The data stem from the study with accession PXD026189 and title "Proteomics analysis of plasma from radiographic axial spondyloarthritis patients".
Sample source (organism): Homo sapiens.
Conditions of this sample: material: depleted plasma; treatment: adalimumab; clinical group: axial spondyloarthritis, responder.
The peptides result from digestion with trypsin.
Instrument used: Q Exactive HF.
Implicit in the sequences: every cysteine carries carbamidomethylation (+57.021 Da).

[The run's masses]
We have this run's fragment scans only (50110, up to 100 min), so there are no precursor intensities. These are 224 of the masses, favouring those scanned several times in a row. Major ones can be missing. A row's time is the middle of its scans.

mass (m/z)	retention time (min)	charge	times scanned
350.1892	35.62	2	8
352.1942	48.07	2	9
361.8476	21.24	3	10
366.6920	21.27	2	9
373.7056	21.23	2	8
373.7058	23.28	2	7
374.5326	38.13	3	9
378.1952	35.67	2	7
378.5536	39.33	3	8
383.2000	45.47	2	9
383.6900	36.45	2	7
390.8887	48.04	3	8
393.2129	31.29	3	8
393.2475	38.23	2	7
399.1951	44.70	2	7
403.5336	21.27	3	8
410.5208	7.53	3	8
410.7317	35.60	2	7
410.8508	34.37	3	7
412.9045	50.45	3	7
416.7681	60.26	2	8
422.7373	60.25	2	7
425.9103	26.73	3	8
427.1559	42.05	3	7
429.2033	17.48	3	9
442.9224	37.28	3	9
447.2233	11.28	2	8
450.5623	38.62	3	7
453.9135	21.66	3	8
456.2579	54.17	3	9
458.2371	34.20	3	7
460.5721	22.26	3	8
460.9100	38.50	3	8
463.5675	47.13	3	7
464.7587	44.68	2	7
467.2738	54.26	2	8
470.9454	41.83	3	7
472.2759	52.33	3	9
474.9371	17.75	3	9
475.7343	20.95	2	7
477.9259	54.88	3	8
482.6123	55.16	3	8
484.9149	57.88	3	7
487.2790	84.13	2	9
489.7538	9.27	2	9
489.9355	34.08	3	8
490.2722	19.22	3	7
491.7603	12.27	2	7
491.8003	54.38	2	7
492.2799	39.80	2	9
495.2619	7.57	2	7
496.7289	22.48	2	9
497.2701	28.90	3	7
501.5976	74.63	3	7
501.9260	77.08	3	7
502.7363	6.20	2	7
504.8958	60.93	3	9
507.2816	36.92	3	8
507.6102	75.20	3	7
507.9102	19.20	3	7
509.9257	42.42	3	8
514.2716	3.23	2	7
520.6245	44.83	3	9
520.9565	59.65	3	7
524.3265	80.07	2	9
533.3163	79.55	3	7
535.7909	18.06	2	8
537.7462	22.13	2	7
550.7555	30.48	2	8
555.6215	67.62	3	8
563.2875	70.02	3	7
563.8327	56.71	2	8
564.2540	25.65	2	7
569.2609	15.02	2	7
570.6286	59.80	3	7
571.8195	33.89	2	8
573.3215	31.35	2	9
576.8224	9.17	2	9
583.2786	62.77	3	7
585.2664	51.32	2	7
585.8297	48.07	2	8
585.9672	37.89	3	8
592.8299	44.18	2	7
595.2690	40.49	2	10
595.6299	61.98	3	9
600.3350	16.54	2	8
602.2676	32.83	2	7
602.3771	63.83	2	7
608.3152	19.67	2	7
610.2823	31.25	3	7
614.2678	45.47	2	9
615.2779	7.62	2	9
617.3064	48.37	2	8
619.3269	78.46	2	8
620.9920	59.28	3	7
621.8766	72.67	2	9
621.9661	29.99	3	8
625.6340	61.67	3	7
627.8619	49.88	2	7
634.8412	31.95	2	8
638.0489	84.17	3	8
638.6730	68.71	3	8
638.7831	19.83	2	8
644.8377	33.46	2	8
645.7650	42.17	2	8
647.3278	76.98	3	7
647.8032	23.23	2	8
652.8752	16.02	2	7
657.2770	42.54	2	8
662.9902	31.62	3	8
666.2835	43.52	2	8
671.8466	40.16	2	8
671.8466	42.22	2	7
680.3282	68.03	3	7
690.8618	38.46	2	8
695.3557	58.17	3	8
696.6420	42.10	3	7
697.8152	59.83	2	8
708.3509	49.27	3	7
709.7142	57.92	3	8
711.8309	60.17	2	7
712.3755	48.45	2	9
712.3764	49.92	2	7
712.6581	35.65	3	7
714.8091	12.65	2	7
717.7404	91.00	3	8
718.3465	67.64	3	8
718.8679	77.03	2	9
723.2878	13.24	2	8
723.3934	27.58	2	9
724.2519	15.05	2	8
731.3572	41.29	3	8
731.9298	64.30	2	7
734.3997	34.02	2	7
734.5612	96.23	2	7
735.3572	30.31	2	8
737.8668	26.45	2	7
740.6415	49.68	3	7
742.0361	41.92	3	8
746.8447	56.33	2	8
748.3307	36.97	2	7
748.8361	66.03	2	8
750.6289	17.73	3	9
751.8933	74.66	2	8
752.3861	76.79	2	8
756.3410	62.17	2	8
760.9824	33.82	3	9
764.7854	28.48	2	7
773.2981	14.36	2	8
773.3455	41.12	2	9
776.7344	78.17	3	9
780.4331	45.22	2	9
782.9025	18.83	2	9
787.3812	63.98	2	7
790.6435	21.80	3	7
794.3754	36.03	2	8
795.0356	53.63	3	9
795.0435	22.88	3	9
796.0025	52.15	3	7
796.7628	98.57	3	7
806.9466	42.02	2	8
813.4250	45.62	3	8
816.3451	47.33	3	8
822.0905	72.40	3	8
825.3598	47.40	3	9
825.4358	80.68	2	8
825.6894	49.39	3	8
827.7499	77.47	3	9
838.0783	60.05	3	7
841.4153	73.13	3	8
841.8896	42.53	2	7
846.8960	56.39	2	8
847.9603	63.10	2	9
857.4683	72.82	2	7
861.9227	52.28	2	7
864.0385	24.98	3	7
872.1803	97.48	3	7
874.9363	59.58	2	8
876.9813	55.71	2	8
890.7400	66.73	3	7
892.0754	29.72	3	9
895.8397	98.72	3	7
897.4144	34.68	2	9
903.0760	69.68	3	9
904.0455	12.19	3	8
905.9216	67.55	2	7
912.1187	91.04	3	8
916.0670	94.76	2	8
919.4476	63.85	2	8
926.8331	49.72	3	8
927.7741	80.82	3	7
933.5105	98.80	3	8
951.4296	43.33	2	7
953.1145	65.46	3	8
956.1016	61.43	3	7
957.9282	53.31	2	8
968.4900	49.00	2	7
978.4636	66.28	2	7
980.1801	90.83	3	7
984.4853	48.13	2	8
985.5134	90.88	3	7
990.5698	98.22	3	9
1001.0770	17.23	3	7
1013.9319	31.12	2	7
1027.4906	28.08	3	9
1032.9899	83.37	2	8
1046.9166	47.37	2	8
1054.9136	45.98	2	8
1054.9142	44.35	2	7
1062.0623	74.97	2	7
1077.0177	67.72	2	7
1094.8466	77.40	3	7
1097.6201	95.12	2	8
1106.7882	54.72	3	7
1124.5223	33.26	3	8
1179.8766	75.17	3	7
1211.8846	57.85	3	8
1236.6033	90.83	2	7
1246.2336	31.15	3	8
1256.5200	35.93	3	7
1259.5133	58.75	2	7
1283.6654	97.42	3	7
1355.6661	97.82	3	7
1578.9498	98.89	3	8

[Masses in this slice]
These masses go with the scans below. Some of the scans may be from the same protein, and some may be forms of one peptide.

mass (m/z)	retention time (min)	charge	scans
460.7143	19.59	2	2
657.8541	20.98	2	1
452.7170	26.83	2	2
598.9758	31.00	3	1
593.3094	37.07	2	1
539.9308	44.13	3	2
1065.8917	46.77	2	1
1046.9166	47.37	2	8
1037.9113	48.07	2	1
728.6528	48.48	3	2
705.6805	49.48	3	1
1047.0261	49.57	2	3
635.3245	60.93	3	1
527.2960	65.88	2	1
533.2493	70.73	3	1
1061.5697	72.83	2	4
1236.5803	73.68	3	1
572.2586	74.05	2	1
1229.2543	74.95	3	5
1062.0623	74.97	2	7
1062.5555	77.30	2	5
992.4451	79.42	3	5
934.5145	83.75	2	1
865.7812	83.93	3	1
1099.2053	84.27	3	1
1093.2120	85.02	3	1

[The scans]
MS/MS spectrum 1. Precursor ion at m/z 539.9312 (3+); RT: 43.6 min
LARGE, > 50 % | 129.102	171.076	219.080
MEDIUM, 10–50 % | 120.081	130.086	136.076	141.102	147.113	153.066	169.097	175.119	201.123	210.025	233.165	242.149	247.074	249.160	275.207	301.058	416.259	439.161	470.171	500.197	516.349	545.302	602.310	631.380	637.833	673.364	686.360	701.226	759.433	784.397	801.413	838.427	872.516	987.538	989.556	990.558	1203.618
What each peak is: 147.11 is y1; 275.21 is y2; 516.35 is y4; 631.38 is y5; 759.43 is y6; 872.52 is y7; 987.54 is y8; 1203.62 is y10; 602.31 is y10++; 637.83 is y11++; 686.36 is y12++; 247.07 is b2; 129.10 is y1-H2O; 130.09 is y1-NH3; 219.08 is a2; 500.20 is internal PASED
Rank 1: DMPASEDLQDLQKK (0.99)
Looks chimeric with: M[Oxidation]YQM[Oxidation]DIQQELQR, 3+, precursor 538.91. Ions: 175.12 is y1; 416.26 is y3; 439.16 is b3; 545.30 is y4; 673.36 is y5; 701.23 is b5; 801.41 is y6

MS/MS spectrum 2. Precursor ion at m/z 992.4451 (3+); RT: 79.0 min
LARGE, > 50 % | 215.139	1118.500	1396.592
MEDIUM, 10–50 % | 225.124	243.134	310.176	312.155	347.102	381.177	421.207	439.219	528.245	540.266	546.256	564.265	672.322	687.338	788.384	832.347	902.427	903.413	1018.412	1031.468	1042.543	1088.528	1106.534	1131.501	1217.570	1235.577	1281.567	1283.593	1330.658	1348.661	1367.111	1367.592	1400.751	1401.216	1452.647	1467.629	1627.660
What each peak is: 310.18 is y2; 439.22 is y3; 540.27 is y4; 687.34 is y5; 788.38 is y6; 902.43 is y7; 1031.47 is y8; 1118.50 is y9; 1281.57 is y10; 1396.59 is y11; 1467.63 is y12; 1627.66 is y13; 243.13 is b2; 564.27 is b5; 1106.53 is b10; 1235.58 is b11; 1348.66 is b12; 421.21 is y3-H2O; 225.12 is b2-H2O; 312.16 is b3-H2O; 546.26 is b5-H2O; 1088.53 is b10-H2O; 1217.57 is b11-H2O; 1330.66 is b12-H2O; 215.14 is a2; 347.10 is internal CAD
Rank 1: ELSSFIDKGQ[Deamidated]ELCADYSENTFTEYK (0.90)

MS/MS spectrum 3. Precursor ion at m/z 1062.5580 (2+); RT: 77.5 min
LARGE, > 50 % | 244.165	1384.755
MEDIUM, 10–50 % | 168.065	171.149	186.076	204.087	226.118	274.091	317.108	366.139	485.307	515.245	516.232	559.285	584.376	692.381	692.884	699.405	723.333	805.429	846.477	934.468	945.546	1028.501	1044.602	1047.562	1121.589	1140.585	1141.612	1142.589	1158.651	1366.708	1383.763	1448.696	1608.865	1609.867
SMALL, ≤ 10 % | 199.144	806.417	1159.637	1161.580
What each peak is: 244.17 is y2; 485.31 is y4; 584.38 is y5; 699.41 is y6; 846.48 is y7; 945.55 is y8; 1044.60 is y9; 1158.65 is y10; 1383.76 is y12; 692.38 is y12++; 1609.87 is y14; 805.43 is y14++; 199.14 is b2; 515.25 is b5; 1141.61 is y10-NH3; 723.33 is b7-H2O; 171.15 is a2; 226.12 is internal PQ; 317.11 is internal N[Deamidated]NS; 692.88 is y12++ 13C
Rank 1: VVN[Deamidated]NSPQ[Deamidated]PQNVVFDVQIPK (0.40); VVNN[Deamidated]SPQ[Deamidated]PQNVVFDVQIPK (0.30); VVN[Deamidated]NSPQPQNVVFDVQIPK via the M+1 peak (0.05); VVN[Deamidated]NSPQPQ[Deamidated]NVVFDVQIPK (0.05)

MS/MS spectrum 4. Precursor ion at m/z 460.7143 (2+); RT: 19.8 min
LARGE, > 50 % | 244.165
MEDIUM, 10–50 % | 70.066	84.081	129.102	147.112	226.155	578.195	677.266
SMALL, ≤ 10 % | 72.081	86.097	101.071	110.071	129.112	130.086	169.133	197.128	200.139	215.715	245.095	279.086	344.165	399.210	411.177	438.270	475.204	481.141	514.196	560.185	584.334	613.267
What each peak is: 147.11 is y1; 244.17 is y2; 411.18 is y7++; 197.13 is b2; 344.17 is b3; 475.20 is b4; 677.27 is b6; 129.10 is y1-H2O; 130.09 is y1-NH3; 226.16 is y2-H2O; 613.27 is b6-CH4SO; 169.13 is a2; 245.10 is internal PM[Oxidation]; 481.14 is internal M[Oxidation]MSD; 578.20 is internal PM[Oxidation]MSD; 70.07 is imm. P; 72.08 is imm. V; 84.08 is imm. K-NH3
Rank 1: VPM[Oxidation]MSDPK (0.85); VPMM[Oxidation]SDPK (0.15)

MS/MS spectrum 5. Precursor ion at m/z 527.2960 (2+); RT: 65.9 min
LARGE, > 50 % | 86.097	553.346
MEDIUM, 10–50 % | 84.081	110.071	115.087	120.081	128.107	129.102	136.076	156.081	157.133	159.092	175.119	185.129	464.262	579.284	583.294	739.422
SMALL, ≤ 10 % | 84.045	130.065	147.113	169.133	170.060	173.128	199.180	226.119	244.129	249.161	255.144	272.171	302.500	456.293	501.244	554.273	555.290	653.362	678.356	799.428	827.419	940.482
What each peak is: 175.12 is y1; 272.17 is y2; 456.29 is y4; 553.35 is y5; 739.42 is y6; 501.24 is b4; 255.14 is y2-NH3; 157.13 is internal AL-CO; 185.13 is internal AL; 244.13 is internal DK; 84.08 is imm. K-NH3; 86.10 is imm. L/I; 159.09 is imm. W
Rank 1: ADKWPALPR (0.99)

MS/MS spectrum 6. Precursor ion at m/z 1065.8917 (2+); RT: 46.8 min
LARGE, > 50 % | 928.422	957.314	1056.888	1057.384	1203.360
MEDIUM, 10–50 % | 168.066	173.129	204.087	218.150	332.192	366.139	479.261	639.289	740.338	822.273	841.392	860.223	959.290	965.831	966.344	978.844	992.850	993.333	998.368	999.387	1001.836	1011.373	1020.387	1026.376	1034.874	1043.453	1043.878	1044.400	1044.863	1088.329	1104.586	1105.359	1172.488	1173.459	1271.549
What each peak is: 218.15 is y2; 332.19 is y3; 479.26 is y4; 639.29 is y5; 740.34 is y6; 841.39 is y7; 928.42 is y8; 1043.45 is y9; 1172.49 is y10; 1271.55 is y11; 965.83 is y16++; 860.22 is b7; 959.29 is b8; 1088.33 is b9; 1203.36 is b10; 957.31 is y16-NH3++; 173.13 is a2; 1056.89 is prec-H2O++; 1057.38 is prec-NH3++
Rank 1: SLGECCDVEDSTTCFNAK and a calcium ion in place of two protons (+37.947 Da), position not fixed by the fragments (0.90)

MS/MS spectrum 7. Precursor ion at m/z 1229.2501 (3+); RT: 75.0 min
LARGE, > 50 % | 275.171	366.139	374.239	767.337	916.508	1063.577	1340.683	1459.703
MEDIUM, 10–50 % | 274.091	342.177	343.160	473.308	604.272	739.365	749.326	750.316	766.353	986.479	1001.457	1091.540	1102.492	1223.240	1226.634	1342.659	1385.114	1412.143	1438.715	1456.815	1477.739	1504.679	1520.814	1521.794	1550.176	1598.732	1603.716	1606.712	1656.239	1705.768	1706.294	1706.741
What each peak is: 275.17 is y3; 374.24 is y4; 473.31 is y5; 916.51 is y10; 1063.58 is y11; 1226.63 is y12; 1340.68 is y13; 1477.74 is y14; 739.37 is y14++; 1342.66 is y25++; 1459.70 is y27++; 343.16 is b3; 604.27 is b5; 767.34 is b6; 1001.46 is b8; 1102.49 is b9; 1504.68 is b13; 1603.72 is b14; 1385.11 is b23++; 1550.18 is b27++; 1606.71 is b28++; 1656.24 is b29++; 1705.77 is b30++; 749.33 is b6-H2O; 750.32 is b6-NH3; 1223.24 is prec-NH3+++
Rank 1: N[Deamidated]VQFNYPHTSVTDVTQNNFHNYFGGSEIVVAGK via the M+1 peak (0.90)

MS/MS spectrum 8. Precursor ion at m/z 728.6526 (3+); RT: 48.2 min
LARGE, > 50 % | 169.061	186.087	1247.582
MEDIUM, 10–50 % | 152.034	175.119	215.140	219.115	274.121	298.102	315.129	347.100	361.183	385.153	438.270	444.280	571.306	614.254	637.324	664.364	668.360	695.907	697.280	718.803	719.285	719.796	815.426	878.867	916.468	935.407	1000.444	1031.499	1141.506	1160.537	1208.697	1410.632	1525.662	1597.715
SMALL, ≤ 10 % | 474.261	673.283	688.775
What each peak is: 438.27 is y3; 668.36 is y5; 815.43 is y6; 916.47 is y7; 1031.50 is y8; 1160.54 is y9; 1247.58 is y10; 1410.63 is y11; 1525.66 is y12; 878.87 is y14++; 935.41 is y15++; 186.09 is b2; 315.13 is b3; 169.06 is b2-NH3; 298.10 is b3-NH3; 274.12 is internal LC; 347.10 is internal CAD
Rank 1: GQELCADYSEN[Deamidated]TFTEYKK (0.99)

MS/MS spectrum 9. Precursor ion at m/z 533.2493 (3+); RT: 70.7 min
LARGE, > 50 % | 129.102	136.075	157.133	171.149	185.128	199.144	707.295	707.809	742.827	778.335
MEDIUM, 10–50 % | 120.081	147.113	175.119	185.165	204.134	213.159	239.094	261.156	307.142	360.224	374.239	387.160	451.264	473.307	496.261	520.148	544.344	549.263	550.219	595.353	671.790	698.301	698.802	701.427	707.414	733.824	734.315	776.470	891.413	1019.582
What each peak is: 175.12 is y1; 451.26 is y3; 671.79 is y11++; 742.83 is y13++; 185.13 is b2; 698.30 is y12-H2O++; 698.80 is y12-NH3++; 733.82 is y13-H2O++; 734.32 is y13-NH3++; 157.13 is a2; 120.08 is imm. F; 136.08 is imm. Y
Rank 1: LAAAVSNFGYDLYR + a calcium ion in place of two protons (+37.947 Da) (site open) (0.30)

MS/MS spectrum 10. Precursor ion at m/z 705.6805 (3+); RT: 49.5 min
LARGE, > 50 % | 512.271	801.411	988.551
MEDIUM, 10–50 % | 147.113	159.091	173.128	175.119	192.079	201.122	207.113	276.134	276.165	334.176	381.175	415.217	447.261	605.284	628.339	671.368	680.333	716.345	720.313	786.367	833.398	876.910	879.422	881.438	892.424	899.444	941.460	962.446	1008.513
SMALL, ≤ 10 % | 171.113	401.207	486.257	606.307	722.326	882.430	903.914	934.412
What each peak is: 175.12 is y1; 276.17 is y2; 605.28 is y5; 801.41 is y7; 401.21 is y7++; 833.40 is y14++; 876.91 is y15++; 962.45 is b17-NH3++; 207.11 is a2
Rank 1: AYKSELEEQLTPVAEETR + a sodium ion in place of a proton (+21.982 Da) (site open) (0.40)

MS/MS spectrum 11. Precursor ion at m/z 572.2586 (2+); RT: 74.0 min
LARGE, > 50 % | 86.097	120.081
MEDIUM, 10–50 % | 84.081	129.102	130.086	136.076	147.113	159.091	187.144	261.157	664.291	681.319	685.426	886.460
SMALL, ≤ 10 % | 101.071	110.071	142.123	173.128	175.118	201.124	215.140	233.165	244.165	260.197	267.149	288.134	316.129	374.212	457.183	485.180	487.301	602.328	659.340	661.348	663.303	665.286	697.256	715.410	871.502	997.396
What each peak is: 147.11 is y1; 261.16 is y2; 663.30 is y5; 129.10 is y1-H2O; 130.09 is y1-NH3; 84.08 is imm. K-NH3; 86.10 is imm. L/I; 136.08 is imm. Y
Rank 1: YRCELCNK via the M+1 peak (0.30); LFVEGRDVR with an iron(III) ion in place of three protons (+52.911 Da) (unlocalised) (0.10)

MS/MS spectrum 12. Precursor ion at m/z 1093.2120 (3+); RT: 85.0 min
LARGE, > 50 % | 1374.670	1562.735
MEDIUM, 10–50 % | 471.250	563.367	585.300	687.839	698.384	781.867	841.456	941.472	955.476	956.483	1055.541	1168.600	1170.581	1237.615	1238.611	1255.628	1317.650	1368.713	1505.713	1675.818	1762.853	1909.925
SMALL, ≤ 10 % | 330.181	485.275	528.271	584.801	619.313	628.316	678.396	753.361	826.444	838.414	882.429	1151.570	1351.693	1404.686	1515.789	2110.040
What each peak is: 563.37 is y4; 678.40 is y5; 841.46 is y6; 956.48 is y7; 1170.58 is y9; 1317.65 is y10; 1374.67 is y11; 687.84 is y11++; 1505.71 is y12; 753.36 is y12++; 1562.74 is y13; 781.87 is y13++; 1675.82 is y14; 838.41 is y14++; 1762.85 is y15; 1909.93 is y16; 2110.04 is y18; 585.30 is b5; 698.38 is b6; 826.44 is b7; 941.47 is b8; 1168.60 is b10; 584.80 is b10++; 1255.63 is b11; 628.32 is b11++; 1368.71 is b12; 1515.79 is b13; 1151.57 is b10-NH3; 1237.62 is b11-H2O; 1238.61 is b11-NH3; 619.31 is b11-H2O++; 1351.69 is b12-NH3; 485.28 is internal KENI
Rank 1: NVKENIQDNISLFSLGMGFDVDYDFLKR (0.99)

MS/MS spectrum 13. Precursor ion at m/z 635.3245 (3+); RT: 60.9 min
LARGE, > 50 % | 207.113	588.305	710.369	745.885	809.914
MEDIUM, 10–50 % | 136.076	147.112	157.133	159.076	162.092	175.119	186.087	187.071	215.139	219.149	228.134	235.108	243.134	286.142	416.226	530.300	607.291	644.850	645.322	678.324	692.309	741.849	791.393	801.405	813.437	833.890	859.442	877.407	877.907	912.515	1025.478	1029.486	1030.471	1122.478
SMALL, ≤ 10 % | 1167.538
What each peak is: 175.12 is y1; 588.31 is y10++; 644.85 is y11++; 710.37 is y12++; 745.89 is y13++; 809.91 is y14++; 859.44 is y15++; 187.07 is b2; 286.14 is b3; 801.41 is y14-NH3++; 159.08 is a2; 215.14 is internal EL-CO; 228.13 is internal VQ; 243.13 is internal EL
Rank 1: GEVQAMLGQ[Deamidated]STEELRVR (0.80)

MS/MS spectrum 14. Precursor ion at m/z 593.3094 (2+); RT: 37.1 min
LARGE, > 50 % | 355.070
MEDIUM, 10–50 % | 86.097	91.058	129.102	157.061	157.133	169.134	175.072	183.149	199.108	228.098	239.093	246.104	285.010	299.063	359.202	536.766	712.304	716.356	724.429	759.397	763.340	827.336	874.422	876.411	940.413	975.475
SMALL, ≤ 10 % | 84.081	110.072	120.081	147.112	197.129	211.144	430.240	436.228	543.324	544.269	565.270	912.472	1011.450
What each peak is: 359.20 is y3; 430.24 is y4; 543.32 is y5; 759.40 is y7; 874.42 is y8; 975.48 is y9; 536.77 is y10++; 211.14 is b2; 183.15 is a2; 86.10 is imm. L/I
Rank 1: LPTDSELAPRS (0.99)

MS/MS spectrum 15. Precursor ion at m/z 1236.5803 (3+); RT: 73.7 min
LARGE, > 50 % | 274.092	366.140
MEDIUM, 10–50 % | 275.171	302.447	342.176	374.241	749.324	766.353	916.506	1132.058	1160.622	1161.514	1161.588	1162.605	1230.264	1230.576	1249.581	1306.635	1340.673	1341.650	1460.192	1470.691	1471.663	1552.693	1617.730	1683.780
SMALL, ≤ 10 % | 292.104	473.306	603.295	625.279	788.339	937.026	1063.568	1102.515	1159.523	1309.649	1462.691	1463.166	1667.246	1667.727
What each peak is: 275.17 is y3; 374.24 is y4; 473.31 is y5; 916.51 is y10; 1063.57 is y11; 1340.67 is y13; 1471.66 is y27++; 1683.78 is y30++; 342.18 is b3; 603.30 is b5; 766.35 is b6; 1667.73 is b29++; 1462.69 is y27-H2O++; 1463.17 is y27-NH3++; 749.32 is b6-NH3; 1230.58 is prec-H2O+++
Rank 1: NVQFNYPHTSVTDVTQNNFHNYFGGSEIVVAGK + an aluminium ion in place of three protons (+23.958 Da) (site open) (0.40)

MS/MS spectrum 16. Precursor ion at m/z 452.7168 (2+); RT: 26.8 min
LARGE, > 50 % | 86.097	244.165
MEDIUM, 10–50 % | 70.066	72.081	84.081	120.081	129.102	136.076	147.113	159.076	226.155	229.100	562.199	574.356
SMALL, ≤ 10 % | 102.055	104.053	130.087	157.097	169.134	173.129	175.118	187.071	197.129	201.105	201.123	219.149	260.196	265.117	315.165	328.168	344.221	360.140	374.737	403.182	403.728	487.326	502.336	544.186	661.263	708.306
Compared with scan 4, this peptide measures about 16.00 Da lighter. Shared peaks include that scan's b2, y1 and y2. Shifted by that mass, divided by the ion's charge: scan 4's b3 to 328.17, b6 to 661.26, y7++ to 403.18.
What each peak is: 147.11 is y1; 244.17 is y2; 708.31 is y6; 403.18 is y7++; 197.13 is b2; 328.17 is b3; 661.26 is b6; 129.10 is y1-H2O; 130.09 is y1-NH3; 226.16 is y2-H2O; 169.13 is a2; 360.14 is internal PMM; 562.20 is internal PMMSD; 70.07 is imm. P; 72.08 is imm. V; 84.08 is imm. K-NH3; 104.05 is imm. M
Rank 1: VPMMSDPK (0.99)

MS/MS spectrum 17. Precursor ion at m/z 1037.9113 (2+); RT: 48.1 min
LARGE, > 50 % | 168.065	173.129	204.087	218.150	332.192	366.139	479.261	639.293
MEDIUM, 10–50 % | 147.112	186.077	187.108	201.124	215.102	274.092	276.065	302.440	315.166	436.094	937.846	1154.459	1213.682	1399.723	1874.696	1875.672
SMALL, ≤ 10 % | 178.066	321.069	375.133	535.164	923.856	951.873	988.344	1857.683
What each peak is: 147.11 is y1; 218.15 is y2; 332.19 is y3; 479.26 is y4; 639.29 is y5; 1154.46 is y10; 1874.70 is y16; 937.85 is y16++; 201.12 is b2; 1857.68 is b16; 315.17 is y3-NH3; 173.13 is a2; 187.11 is internal DV-CO; 215.10 is internal DV; 276.07 is internal CD; 321.07 is internal CC; 375.13 is internal CDV; 436.09 is internal CCD; 535.16 is internal CCDV
Rank 1: SLGECCDVED[Dehydrated]STTCFNAK (0.10); SLGECCD[Dehydrated]VEDSTTCFNAK (0.05); SLGECCDVEDS[Dehydrated]TTCFNAK (0.05); SLGECCDVE[Dehydrated]DSTTCFNAK (0.05)

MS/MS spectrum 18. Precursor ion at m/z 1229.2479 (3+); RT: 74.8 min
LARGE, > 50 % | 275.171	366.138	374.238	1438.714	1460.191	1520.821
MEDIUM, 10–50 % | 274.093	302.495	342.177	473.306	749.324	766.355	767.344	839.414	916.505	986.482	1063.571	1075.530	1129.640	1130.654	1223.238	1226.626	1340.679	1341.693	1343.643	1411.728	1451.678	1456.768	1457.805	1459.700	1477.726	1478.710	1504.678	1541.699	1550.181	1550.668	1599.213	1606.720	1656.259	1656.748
What each peak is: 275.17 is y3; 374.24 is y4; 473.31 is y5; 916.51 is y10; 1063.57 is y11; 1226.63 is y12; 1340.68 is y13; 1477.73 is y14; 1460.19 is y27++; 342.18 is b3; 766.36 is b6; 1550.18 is b27++; 1606.72 is b28++; 1656.26 is b29++; 1451.68 is y27-NH3++; 749.32 is b6-NH3; 1223.24 is prec-NH3+++; 1341.69 is y13 13C; 1656.75 is b29++ 13C
Rank 1: NVQFNYPHTSVTDVTQNN[Deamidated]FHNYFGGSEIVVAGK via the M+1 peak (0.25); NVQFN[Deamidated]YPHTSVTDVTQ[Deamidated]NNFHNYFGGSEIVVAGK (0.20); NVQFN[Deamidated]YPHTSVTDVTQN[Deamidated]NFHNYFGGSEIVVAGK (0.15); NVQFN[Deamidated]YPHTSVTDVTQNN[Deamidated]FHNYFGGSEIVVAGK (0.15)

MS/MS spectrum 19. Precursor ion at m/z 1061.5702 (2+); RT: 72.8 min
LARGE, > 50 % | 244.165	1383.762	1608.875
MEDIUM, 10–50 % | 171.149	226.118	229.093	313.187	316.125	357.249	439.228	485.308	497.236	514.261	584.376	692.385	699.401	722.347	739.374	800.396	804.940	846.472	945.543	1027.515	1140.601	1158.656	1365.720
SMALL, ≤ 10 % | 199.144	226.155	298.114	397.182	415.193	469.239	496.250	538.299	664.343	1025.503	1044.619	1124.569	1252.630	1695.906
What each peak is: 244.17 is y2; 357.25 is y3; 485.31 is y4; 584.38 is y5; 699.40 is y6; 846.47 is y7; 945.54 is y8; 1158.66 is y10; 1383.76 is y12; 692.39 is y12++; 1608.88 is y14; 804.94 is y14++; 1695.91 is y15; 199.14 is b2; 313.19 is b3; 514.26 is b5; 739.37 is b7; 226.16 is y2-H2O; 496.25 is b5-H2O; 497.24 is b5-NH3; 722.35 is b7-NH3; 171.15 is a2; 226.12 is internal PQ; 229.09 is internal NN; 298.11 is internal NNS-H2O; 316.13 is internal NNS; 415.19 is internal VNNS; 439.23 is internal PQNV; 538.30 is internal PQNVV; 664.34 is internal PQPQNV
Rank 1: VVNNSPQPQNVVFDVQIPK (0.99)

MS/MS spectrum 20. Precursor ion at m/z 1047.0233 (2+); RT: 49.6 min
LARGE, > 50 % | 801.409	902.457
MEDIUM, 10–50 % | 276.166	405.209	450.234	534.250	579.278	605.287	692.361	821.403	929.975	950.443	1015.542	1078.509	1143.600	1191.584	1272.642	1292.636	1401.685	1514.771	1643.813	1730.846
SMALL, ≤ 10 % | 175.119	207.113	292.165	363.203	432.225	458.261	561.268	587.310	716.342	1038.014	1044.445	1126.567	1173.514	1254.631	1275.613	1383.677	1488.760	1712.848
What each peak is: 175.12 is y1; 276.17 is y2; 405.21 is y3; 534.25 is y4; 605.29 is y5; 801.41 is y7; 902.46 is y8; 1015.54 is y9; 1143.60 is y10; 1272.64 is y11; 1401.69 is y12; 1514.77 is y13; 1643.81 is y14; 1730.85 is y15; 929.98 is y16++; 363.20 is b3; 450.23 is b4; 579.28 is b5; 692.36 is b6; 821.40 is b7; 950.44 is b8; 1078.51 is b9; 1191.58 is b10; 1292.64 is b11; 1488.76 is b13; 1126.57 is y10-NH3; 1254.63 is y11-H2O; 1383.68 is y12-H2O; 1712.85 is y15-H2O; 432.23 is b4-H2O; 561.27 is b5-H2O; 1275.61 is b11-NH3; 207.11 is a2; 1038.01 is prec-H2O++; 292.17 is internal YK; 458.26 is internal KSEL
Rank 1: AYKSELEEQLTPVAEETR (0.99)

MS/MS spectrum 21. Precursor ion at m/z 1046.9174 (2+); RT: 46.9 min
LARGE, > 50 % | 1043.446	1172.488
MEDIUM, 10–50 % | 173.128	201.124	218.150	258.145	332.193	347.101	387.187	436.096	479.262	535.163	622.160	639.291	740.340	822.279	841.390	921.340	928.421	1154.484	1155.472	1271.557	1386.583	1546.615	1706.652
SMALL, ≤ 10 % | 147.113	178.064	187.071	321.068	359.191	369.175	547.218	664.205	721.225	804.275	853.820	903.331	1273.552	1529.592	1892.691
Compared with scan 6, the neutral mass is about 37.95 Da lighter. Recurring here: that scan's y4, y5, y6, y7, y8, y9, y10 and y11. Shifted by that mass: that scan's b7 to 822.28, b8 to 921.34.
What each peak is: 147.11 is y1; 218.15 is y2; 332.19 is y3; 479.26 is y4; 639.29 is y5; 740.34 is y6; 841.39 is y7; 928.42 is y8; 1043.45 is y9; 1172.49 is y10; 1271.56 is y11; 1386.58 is y12; 1546.62 is y13; 1706.65 is y14; 853.82 is y14++; 201.12 is b2; 258.15 is b3; 387.19 is b4; 547.22 is b5; 822.28 is b7; 921.34 is b8; 1154.48 is y10-H2O; 1155.47 is y10-NH3; 1529.59 is y13-NH3; 369.18 is b4-H2O; 903.33 is b8-H2O; 173.13 is a2; 359.19 is a4; 187.07 is internal GE; 321.07 is internal CC; 347.10 is internal GEC; 436.10 is internal CCD; 535.16 is internal CCDV
Rank 1: SLGECCDVEDSTTCFNAK (0.99)

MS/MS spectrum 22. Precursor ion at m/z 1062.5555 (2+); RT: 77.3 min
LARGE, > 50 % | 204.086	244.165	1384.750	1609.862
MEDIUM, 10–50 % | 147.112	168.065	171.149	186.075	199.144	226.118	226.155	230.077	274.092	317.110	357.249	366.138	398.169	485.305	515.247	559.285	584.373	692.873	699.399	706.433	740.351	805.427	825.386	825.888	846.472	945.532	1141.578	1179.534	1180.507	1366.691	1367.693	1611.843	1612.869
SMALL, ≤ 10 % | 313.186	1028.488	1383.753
Compared with scan 19, this peptide measures about 1.97 Da heavier. The peaks in common include that scan's b3, y2, y3, y4, y5, y6, y7 and y8.
What each peak is: 147.11 is y1; 244.17 is y2; 357.25 is y3; 485.31 is y4; 584.37 is y5; 699.40 is y6; 846.47 is y7; 945.53 is y8; 1384.75 is y12; 692.87 is y12++; 1609.86 is y14; 805.43 is y14++; 199.14 is b2; 313.19 is b3; 515.25 is b5; 740.35 is b7; 226.16 is y2-H2O; 1367.69 is y12-NH3; 171.15 is a2; 226.12 is internal PQ; 230.08 is internal NN[Deamidated]; 317.11 is internal NN[Deamidated]S
Rank 1: VVNN[Deamidated]SPQPQN[Deamidated]VVFDVQIPK (0.50); VVNN[Deamidated]SPQPQ[Deamidated]NVVFDVQIPK (0.45)

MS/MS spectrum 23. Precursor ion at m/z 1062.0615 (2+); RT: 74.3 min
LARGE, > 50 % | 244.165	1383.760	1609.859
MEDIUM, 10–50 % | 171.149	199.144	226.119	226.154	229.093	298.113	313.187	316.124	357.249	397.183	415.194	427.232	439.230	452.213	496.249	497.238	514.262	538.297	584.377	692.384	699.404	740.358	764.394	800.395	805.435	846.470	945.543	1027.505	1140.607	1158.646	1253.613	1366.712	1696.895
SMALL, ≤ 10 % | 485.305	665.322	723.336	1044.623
Relative to scan 19, the neutral mass is about 0.98 Da heavier. Shared peaks include that scan's y4, y5, y6, y7, y8, y10, y12 and y12++. Moved by the same mass, divided by the ion's charge: that scan's b7 to 740.36, y14 to 1609.86, y14++ to 805.44, y15 to 1696.90.
What each peak is: 244.17 is y2; 357.25 is y3; 485.31 is y4; 584.38 is y5; 699.40 is y6; 846.47 is y7; 945.54 is y8; 1158.65 is y10; 1383.76 is y12; 692.38 is y12++; 1609.86 is y14; 805.44 is y14++; 1696.90 is y15; 199.14 is b2; 313.19 is b3; 427.23 is b4; 514.26 is b5; 740.36 is b7; 226.15 is y2-H2O; 496.25 is b5-H2O; 497.24 is b5-NH3; 723.34 is b7-NH3; 171.15 is a2; 226.12 is internal PQ; 229.09 is internal NN; 298.11 is internal NNS-H2O; 316.12 is internal NNS; 415.19 is internal VNNS; 439.23 is internal PQNV; 452.21 is internal PQ[Deamidated]PQ; 538.30 is internal PQNVV; 665.32 is internal PQ[Deamidated]PQNV
Rank 1: VVNNSPQ[Deamidated]PQNVVFDVQIPK (0.95)

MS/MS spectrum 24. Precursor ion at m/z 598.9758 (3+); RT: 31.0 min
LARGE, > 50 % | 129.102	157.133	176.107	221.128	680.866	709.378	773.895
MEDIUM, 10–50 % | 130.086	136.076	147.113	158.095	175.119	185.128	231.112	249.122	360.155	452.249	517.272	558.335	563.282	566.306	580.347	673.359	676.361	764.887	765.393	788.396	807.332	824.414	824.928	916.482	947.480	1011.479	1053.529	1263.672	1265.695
What each peak is: 175.12 is y1; 558.34 is y5; 673.36 is y6; 788.40 is y7; 916.48 is y8; 1053.53 is y9; 1263.67 is y11; 680.87 is y12++; 709.38 is y13++; 773.90 is y14++; 824.41 is y15++; 249.12 is b2; 158.10 is y1-NH3; 764.89 is y14-H2O++; 765.39 is y14-NH3++; 231.11 is b2-H2O; 360.16 is b3-H2O; 221.13 is a2
Rank 1: FTEGPPLHKDDVNGIR (0.99)

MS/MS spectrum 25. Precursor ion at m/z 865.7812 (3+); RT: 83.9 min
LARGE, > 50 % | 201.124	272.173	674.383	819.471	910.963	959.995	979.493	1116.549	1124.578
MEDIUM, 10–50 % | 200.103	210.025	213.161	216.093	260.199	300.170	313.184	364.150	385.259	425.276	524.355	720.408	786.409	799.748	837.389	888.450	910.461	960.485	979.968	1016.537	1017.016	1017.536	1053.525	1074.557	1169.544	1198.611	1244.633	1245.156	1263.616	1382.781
What each peak is: 272.17 is y2; 385.26 is y3; 720.41 is y6; 819.47 is y7; 979.49 is y8; 1116.55 is y9; 1263.62 is y10; 910.46 is y15++; 960.00 is y16++; 1016.54 is y17++; 1124.58 is y19++; 201.12 is b2; 213.16 is internal LV; 364.15 is internal FTD; 910.96 is y15++ 13C
Rank 1: SLFTDLVAEKDLFHCVSFTLPR (0.99)

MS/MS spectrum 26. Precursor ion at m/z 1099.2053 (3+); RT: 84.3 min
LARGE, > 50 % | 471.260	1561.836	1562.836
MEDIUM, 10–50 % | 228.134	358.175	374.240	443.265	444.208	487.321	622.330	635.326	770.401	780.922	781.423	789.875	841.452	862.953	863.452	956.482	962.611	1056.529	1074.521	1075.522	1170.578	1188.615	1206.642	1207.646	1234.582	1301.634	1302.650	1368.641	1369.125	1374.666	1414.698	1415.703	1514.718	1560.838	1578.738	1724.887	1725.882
What each peak is: 841.45 is y6; 956.48 is y7; 1170.58 is y9; 1374.67 is y11; 1578.74 is y13; 789.88 is y13++; 1234.58 is y21++; 471.26 is b4; 1514.72 is y13-CH4SO
Rank 1: NVKEN[Deamidated]IQDNISLFSLGM[Oxidation]GFDVDYDFLKR via the M+1 peak (0.55); NVKENIQ[Deamidated]DNISLFSLGM[Oxidation]GFDVDYDFLKR via the M+1 peak (0.30)

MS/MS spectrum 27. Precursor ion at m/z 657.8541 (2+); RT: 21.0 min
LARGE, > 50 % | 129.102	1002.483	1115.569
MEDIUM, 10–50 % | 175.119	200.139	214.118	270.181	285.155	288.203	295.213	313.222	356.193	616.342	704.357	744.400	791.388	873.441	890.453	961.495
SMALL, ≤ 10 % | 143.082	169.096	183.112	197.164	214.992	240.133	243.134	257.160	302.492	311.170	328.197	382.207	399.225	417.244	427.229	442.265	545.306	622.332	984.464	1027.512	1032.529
What each peak is: 175.12 is y1; 873.44 is y8; 1002.48 is y9; 1115.57 is y10; 200.14 is b2; 313.22 is b3; 442.27 is b4; 984.46 is y9-H2O; 183.11 is b2-NH3; 295.21 is b3-H2O; 243.13 is internal LE; 285.16 is internal LNG; 356.19 is internal ALNG
Rank 1: KALEDIDALNGR (0.35); KAELDIDALNGR (0.10)

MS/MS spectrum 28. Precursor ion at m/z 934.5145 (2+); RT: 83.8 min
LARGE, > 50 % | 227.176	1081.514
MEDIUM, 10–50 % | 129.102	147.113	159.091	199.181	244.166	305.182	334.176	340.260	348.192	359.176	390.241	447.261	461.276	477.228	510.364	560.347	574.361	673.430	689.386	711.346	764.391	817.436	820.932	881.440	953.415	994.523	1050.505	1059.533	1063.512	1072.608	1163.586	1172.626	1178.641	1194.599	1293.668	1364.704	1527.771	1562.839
What each peak is: 147.11 is y1; 1178.64 is y10; 1527.77 is y13; 764.39 is y13++; 820.93 is y14++; 227.18 is b2; 340.26 is b3; 560.35 is b5; 689.39 is b6; 129.10 is y1-H2O; 199.18 is a2; 334.18 is internal IGY; 447.26 is internal LIGY; 159.09 is imm. W
Rank 1: LLIGYENGTVVFWDLK via the M+1 peak (0.35)

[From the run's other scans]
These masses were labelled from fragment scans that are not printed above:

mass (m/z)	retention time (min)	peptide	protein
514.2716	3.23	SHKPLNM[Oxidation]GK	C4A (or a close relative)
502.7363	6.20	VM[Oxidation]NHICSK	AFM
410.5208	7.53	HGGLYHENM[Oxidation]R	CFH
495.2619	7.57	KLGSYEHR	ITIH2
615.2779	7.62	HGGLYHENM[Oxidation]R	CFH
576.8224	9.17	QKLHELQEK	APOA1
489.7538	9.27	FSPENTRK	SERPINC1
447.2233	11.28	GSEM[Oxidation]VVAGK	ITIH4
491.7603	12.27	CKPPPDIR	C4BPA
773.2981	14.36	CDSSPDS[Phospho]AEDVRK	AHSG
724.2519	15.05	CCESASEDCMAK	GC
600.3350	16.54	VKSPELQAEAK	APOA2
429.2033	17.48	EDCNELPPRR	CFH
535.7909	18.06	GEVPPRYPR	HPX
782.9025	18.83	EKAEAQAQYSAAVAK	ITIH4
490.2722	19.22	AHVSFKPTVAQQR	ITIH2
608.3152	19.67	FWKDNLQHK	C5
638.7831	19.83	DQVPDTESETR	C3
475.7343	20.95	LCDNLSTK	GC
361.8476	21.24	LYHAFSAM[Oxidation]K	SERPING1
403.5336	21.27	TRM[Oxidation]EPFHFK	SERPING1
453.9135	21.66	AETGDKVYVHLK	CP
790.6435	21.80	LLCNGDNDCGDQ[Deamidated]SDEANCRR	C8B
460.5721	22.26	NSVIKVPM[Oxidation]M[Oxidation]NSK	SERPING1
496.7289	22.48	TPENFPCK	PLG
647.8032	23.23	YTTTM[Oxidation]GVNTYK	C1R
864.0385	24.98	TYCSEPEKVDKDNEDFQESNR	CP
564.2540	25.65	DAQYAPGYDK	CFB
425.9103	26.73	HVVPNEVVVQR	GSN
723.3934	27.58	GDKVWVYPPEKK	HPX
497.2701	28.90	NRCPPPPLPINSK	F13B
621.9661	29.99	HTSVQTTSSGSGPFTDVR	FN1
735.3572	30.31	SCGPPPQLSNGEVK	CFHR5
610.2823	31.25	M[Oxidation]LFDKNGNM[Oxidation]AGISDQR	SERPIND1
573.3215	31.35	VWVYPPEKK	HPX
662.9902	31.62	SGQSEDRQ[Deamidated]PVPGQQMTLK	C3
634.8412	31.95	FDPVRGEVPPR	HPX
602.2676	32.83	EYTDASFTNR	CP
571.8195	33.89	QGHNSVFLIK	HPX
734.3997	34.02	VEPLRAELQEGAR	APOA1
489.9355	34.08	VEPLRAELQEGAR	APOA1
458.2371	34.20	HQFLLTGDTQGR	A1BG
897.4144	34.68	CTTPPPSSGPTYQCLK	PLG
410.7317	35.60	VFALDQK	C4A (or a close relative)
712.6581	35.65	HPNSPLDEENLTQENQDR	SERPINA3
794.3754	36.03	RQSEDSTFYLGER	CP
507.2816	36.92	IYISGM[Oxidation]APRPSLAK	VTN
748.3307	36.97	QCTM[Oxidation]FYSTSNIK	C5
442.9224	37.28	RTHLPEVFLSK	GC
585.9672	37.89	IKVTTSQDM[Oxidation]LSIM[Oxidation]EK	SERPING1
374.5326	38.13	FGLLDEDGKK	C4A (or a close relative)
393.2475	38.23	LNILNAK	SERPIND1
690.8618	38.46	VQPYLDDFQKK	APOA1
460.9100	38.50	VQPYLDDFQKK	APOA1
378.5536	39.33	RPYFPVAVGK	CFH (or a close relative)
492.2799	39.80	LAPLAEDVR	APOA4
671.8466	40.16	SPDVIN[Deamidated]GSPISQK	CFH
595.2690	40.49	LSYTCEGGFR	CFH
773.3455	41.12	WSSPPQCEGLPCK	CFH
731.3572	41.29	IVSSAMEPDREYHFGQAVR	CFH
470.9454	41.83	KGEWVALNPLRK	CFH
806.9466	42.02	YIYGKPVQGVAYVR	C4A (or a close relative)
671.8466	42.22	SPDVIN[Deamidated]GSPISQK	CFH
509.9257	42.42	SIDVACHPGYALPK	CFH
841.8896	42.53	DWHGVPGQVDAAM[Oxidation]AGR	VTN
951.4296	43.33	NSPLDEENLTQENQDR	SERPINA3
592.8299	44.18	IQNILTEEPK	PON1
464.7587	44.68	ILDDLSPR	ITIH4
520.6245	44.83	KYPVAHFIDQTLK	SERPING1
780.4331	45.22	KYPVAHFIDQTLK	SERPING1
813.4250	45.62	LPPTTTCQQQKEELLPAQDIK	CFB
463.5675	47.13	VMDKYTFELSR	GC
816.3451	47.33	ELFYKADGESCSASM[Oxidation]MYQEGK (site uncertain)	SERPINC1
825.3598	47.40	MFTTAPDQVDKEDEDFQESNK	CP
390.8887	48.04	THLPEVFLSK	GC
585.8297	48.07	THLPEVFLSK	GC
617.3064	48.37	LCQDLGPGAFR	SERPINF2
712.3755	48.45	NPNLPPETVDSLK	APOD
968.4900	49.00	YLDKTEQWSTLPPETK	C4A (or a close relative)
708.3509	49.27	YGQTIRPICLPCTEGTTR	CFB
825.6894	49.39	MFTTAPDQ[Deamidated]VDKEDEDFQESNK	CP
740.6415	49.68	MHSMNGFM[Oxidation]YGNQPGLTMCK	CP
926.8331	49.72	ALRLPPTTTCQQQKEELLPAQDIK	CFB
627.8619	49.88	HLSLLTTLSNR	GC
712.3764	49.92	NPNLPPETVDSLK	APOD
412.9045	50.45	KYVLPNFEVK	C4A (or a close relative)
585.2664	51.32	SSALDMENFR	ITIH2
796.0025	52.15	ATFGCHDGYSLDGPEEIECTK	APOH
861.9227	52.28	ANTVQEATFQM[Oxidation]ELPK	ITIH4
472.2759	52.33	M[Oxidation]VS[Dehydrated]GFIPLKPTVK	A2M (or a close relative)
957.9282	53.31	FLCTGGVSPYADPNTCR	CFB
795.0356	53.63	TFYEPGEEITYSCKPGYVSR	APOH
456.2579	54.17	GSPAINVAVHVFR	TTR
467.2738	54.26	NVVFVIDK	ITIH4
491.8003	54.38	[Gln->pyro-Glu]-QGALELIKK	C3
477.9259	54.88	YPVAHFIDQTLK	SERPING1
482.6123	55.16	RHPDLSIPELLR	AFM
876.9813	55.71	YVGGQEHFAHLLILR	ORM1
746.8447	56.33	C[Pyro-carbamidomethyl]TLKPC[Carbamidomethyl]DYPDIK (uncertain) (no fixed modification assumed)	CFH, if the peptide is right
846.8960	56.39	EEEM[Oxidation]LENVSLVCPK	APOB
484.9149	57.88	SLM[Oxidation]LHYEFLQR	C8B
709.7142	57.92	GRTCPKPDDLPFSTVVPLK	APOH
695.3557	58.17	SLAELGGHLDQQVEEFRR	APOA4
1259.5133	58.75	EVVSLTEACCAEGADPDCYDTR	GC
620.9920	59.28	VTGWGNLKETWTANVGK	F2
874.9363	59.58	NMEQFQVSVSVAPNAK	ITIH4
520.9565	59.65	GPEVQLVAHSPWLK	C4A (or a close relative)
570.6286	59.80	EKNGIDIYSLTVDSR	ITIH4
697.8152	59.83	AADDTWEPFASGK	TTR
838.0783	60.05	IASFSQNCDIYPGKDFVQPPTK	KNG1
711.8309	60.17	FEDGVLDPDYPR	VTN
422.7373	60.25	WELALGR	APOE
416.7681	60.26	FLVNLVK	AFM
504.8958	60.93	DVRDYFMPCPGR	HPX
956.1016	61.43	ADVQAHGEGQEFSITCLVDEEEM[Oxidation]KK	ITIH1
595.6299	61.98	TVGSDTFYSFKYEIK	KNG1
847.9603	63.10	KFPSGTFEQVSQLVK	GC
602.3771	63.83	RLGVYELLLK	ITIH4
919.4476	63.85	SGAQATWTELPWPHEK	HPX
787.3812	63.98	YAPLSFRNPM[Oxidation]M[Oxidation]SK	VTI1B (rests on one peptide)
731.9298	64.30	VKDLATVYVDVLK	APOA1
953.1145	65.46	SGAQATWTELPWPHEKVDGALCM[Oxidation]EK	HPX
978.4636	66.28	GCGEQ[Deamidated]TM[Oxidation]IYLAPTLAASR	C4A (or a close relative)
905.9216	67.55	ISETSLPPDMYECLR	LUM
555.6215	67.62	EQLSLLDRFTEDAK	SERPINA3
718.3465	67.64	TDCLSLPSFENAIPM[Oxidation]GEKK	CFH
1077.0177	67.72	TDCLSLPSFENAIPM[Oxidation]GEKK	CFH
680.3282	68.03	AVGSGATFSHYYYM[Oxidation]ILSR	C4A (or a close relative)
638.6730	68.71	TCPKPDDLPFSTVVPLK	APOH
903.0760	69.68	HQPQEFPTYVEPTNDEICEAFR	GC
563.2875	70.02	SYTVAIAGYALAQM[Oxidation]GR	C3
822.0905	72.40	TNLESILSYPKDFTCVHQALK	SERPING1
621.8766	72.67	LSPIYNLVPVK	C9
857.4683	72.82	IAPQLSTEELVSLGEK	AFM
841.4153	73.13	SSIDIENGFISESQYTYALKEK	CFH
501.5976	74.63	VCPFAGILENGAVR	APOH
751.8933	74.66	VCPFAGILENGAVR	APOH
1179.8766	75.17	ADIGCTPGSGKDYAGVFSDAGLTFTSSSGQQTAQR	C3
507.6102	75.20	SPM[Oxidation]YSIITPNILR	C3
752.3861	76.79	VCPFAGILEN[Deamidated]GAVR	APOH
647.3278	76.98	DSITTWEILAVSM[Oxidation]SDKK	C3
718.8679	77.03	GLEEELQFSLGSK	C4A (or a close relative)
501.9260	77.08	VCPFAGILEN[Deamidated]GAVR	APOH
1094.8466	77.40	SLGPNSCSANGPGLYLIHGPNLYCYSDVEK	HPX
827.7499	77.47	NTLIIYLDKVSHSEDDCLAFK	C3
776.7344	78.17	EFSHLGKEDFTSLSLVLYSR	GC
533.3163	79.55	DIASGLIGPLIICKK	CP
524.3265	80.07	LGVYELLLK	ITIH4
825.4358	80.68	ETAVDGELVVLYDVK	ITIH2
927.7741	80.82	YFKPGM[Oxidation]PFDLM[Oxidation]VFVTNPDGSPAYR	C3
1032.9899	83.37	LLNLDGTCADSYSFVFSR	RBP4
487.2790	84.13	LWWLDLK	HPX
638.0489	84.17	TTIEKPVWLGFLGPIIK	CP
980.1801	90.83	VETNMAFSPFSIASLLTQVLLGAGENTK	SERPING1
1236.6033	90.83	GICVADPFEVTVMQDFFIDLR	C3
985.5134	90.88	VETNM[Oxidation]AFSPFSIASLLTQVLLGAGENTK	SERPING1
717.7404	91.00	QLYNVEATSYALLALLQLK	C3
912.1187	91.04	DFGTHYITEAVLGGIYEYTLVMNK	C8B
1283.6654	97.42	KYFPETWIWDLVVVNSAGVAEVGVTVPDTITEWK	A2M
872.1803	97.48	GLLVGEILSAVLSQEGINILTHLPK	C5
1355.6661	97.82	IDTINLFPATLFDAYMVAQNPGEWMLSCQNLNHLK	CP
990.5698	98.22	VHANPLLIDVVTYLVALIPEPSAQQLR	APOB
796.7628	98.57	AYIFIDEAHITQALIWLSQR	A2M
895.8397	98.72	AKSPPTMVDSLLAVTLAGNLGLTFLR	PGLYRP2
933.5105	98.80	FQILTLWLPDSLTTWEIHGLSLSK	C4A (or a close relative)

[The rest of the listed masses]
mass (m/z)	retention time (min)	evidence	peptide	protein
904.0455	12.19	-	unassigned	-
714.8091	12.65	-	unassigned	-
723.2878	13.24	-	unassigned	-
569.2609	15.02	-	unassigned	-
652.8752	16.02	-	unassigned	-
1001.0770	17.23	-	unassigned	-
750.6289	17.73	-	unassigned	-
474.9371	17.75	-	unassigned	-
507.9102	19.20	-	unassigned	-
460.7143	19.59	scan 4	VPM[Oxidation]MSDPK (site uncertain)	SERPINF1
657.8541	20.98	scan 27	KALEDIDALNGR (only a guess)	-
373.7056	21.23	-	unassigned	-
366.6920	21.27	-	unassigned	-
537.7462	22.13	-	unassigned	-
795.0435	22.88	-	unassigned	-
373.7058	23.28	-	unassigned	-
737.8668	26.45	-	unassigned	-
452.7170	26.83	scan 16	VPMMSDPK	SERPINF1
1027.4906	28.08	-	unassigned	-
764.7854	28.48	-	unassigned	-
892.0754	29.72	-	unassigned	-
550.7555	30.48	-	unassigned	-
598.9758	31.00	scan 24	FTEGPPLHKDDVNGIR	MMP9
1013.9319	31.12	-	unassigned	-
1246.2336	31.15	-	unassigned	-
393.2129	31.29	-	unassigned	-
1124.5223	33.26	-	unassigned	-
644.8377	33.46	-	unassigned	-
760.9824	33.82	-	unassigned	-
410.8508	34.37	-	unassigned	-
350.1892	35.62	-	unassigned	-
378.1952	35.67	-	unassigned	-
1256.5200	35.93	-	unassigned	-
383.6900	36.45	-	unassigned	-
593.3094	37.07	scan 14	LPTDSELAPRS	SELENOP
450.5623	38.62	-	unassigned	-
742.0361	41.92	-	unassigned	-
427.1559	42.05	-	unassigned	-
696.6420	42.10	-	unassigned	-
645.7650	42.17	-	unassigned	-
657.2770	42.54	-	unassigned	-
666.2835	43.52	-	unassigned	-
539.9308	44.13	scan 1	DMPASEDLQDLQKK	SELENOP
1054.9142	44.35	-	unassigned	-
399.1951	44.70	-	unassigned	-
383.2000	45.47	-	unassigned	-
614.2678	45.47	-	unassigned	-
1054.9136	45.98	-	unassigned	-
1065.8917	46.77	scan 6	SLGECCDVEDSTTCFNAK with a calcium ion in place of two protons (+37.947 Da) (unlocalised)	GC
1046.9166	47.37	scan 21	SLGECCDVEDSTTCFNAK	GC
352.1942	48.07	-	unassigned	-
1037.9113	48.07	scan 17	SLGECCDVED[Dehydrated]STTCFNAK (only a guess)	GC, if the peptide is right
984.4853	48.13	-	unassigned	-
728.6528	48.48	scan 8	GQELCADYSEN[Deamidated]TFTEYKK	GC
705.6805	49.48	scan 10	AYKSELEEQLTPVAEETR and a sodium ion in place of a proton (+21.982 Da), position not fixed by the fragments (only a guess)	APOE, if the peptide is right
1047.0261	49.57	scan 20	AYKSELEEQLTPVAEETR	APOE
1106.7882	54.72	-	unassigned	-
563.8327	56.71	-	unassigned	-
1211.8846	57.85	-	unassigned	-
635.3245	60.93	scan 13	GEVQAMLGQ[Deamidated]STEELRVR (uncertain)	APOE, if the peptide is right
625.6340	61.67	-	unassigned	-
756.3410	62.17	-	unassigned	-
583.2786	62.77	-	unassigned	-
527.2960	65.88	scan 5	ADKWPALPR	MMP9
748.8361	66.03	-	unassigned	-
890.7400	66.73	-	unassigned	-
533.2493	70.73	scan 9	LAAAVSNFGYDLYR, carrying a calcium ion in place of two protons (+37.947 Da) at an undetermined site (only a guess)	SERPINF1, if the peptide is right
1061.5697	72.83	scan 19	VVNNSPQPQNVVFDVQIPK	ITIH2
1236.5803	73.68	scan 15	NVQFNYPHTSVTDVTQNNFHNYFGGSEIVVAGK with an aluminium ion in place of three protons (+23.958 Da) (unlocalised) (only a guess)	ITIH2, if the peptide is right
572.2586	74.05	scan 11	YRCELCNK via the M+1 peak (only a guess)	-
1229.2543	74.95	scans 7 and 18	N[Deamidated]VQFNYPHTSVTDVTQNNFHNYFGGSEIVVAGK via the M+1 peak	ITIH2
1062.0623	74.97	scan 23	VVNNSPQ[Deamidated]PQNVVFDVQIPK	ITIH2
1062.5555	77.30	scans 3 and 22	VVNN[Deamidated]SPQPQN[Deamidated]VVFDVQIPK (site uncertain)	ITIH2
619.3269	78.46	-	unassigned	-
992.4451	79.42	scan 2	ELSSFIDKGQ[Deamidated]ELCADYSENTFTEYK	GC
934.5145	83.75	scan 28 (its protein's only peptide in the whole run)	LLIGYENGTVVFWDLK via the M+1 peak (only a guess)	STXBP5L, if the peptide is right (rests on one peptide)
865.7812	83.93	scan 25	SLFTDLVAEKDLFHCVSFTLPR	PZP
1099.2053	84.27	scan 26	NVKEN[Deamidated]IQDNISLFSLGM[Oxidation]GFDVDYDFLKR via the M+1 peak (uncertain)	ITIH2
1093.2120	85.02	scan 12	NVKENIQDNISLFSLGMGFDVDYDFLKR	ITIH2
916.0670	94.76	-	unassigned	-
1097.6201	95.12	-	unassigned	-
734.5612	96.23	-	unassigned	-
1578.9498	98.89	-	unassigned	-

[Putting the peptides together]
- Scans 1 and 14: 2 peptides of Selenoprotein P (SELENOP, P49908). These scans cover residues 262-275 and 289-299 of its 381 residues.
- Scans 2, 6, 8 and 21: 3 peptides of Vitamin D-binding protein (GC, P02774). These scans cover residues 371-388 and 395-420 of its 474 residues. Scan 17 may belong here too.
- Scans 3, 7, 12, 19, 22, 23 and 26: 3 peptides of Inter-alpha-trypsin inhibitor heavy chain H2 (ITIH2, P19823). These scans cover residues 94-112, 437-464 and 500-532 of its 946 residues. Scans 15 and 18 may belong here too.
- Scans 5 and 24: 2 peptides of Matrix metalloproteinase-9 (MMP9, P14780). These scans cover residues 425-440 and 557-565 of its 707 residues.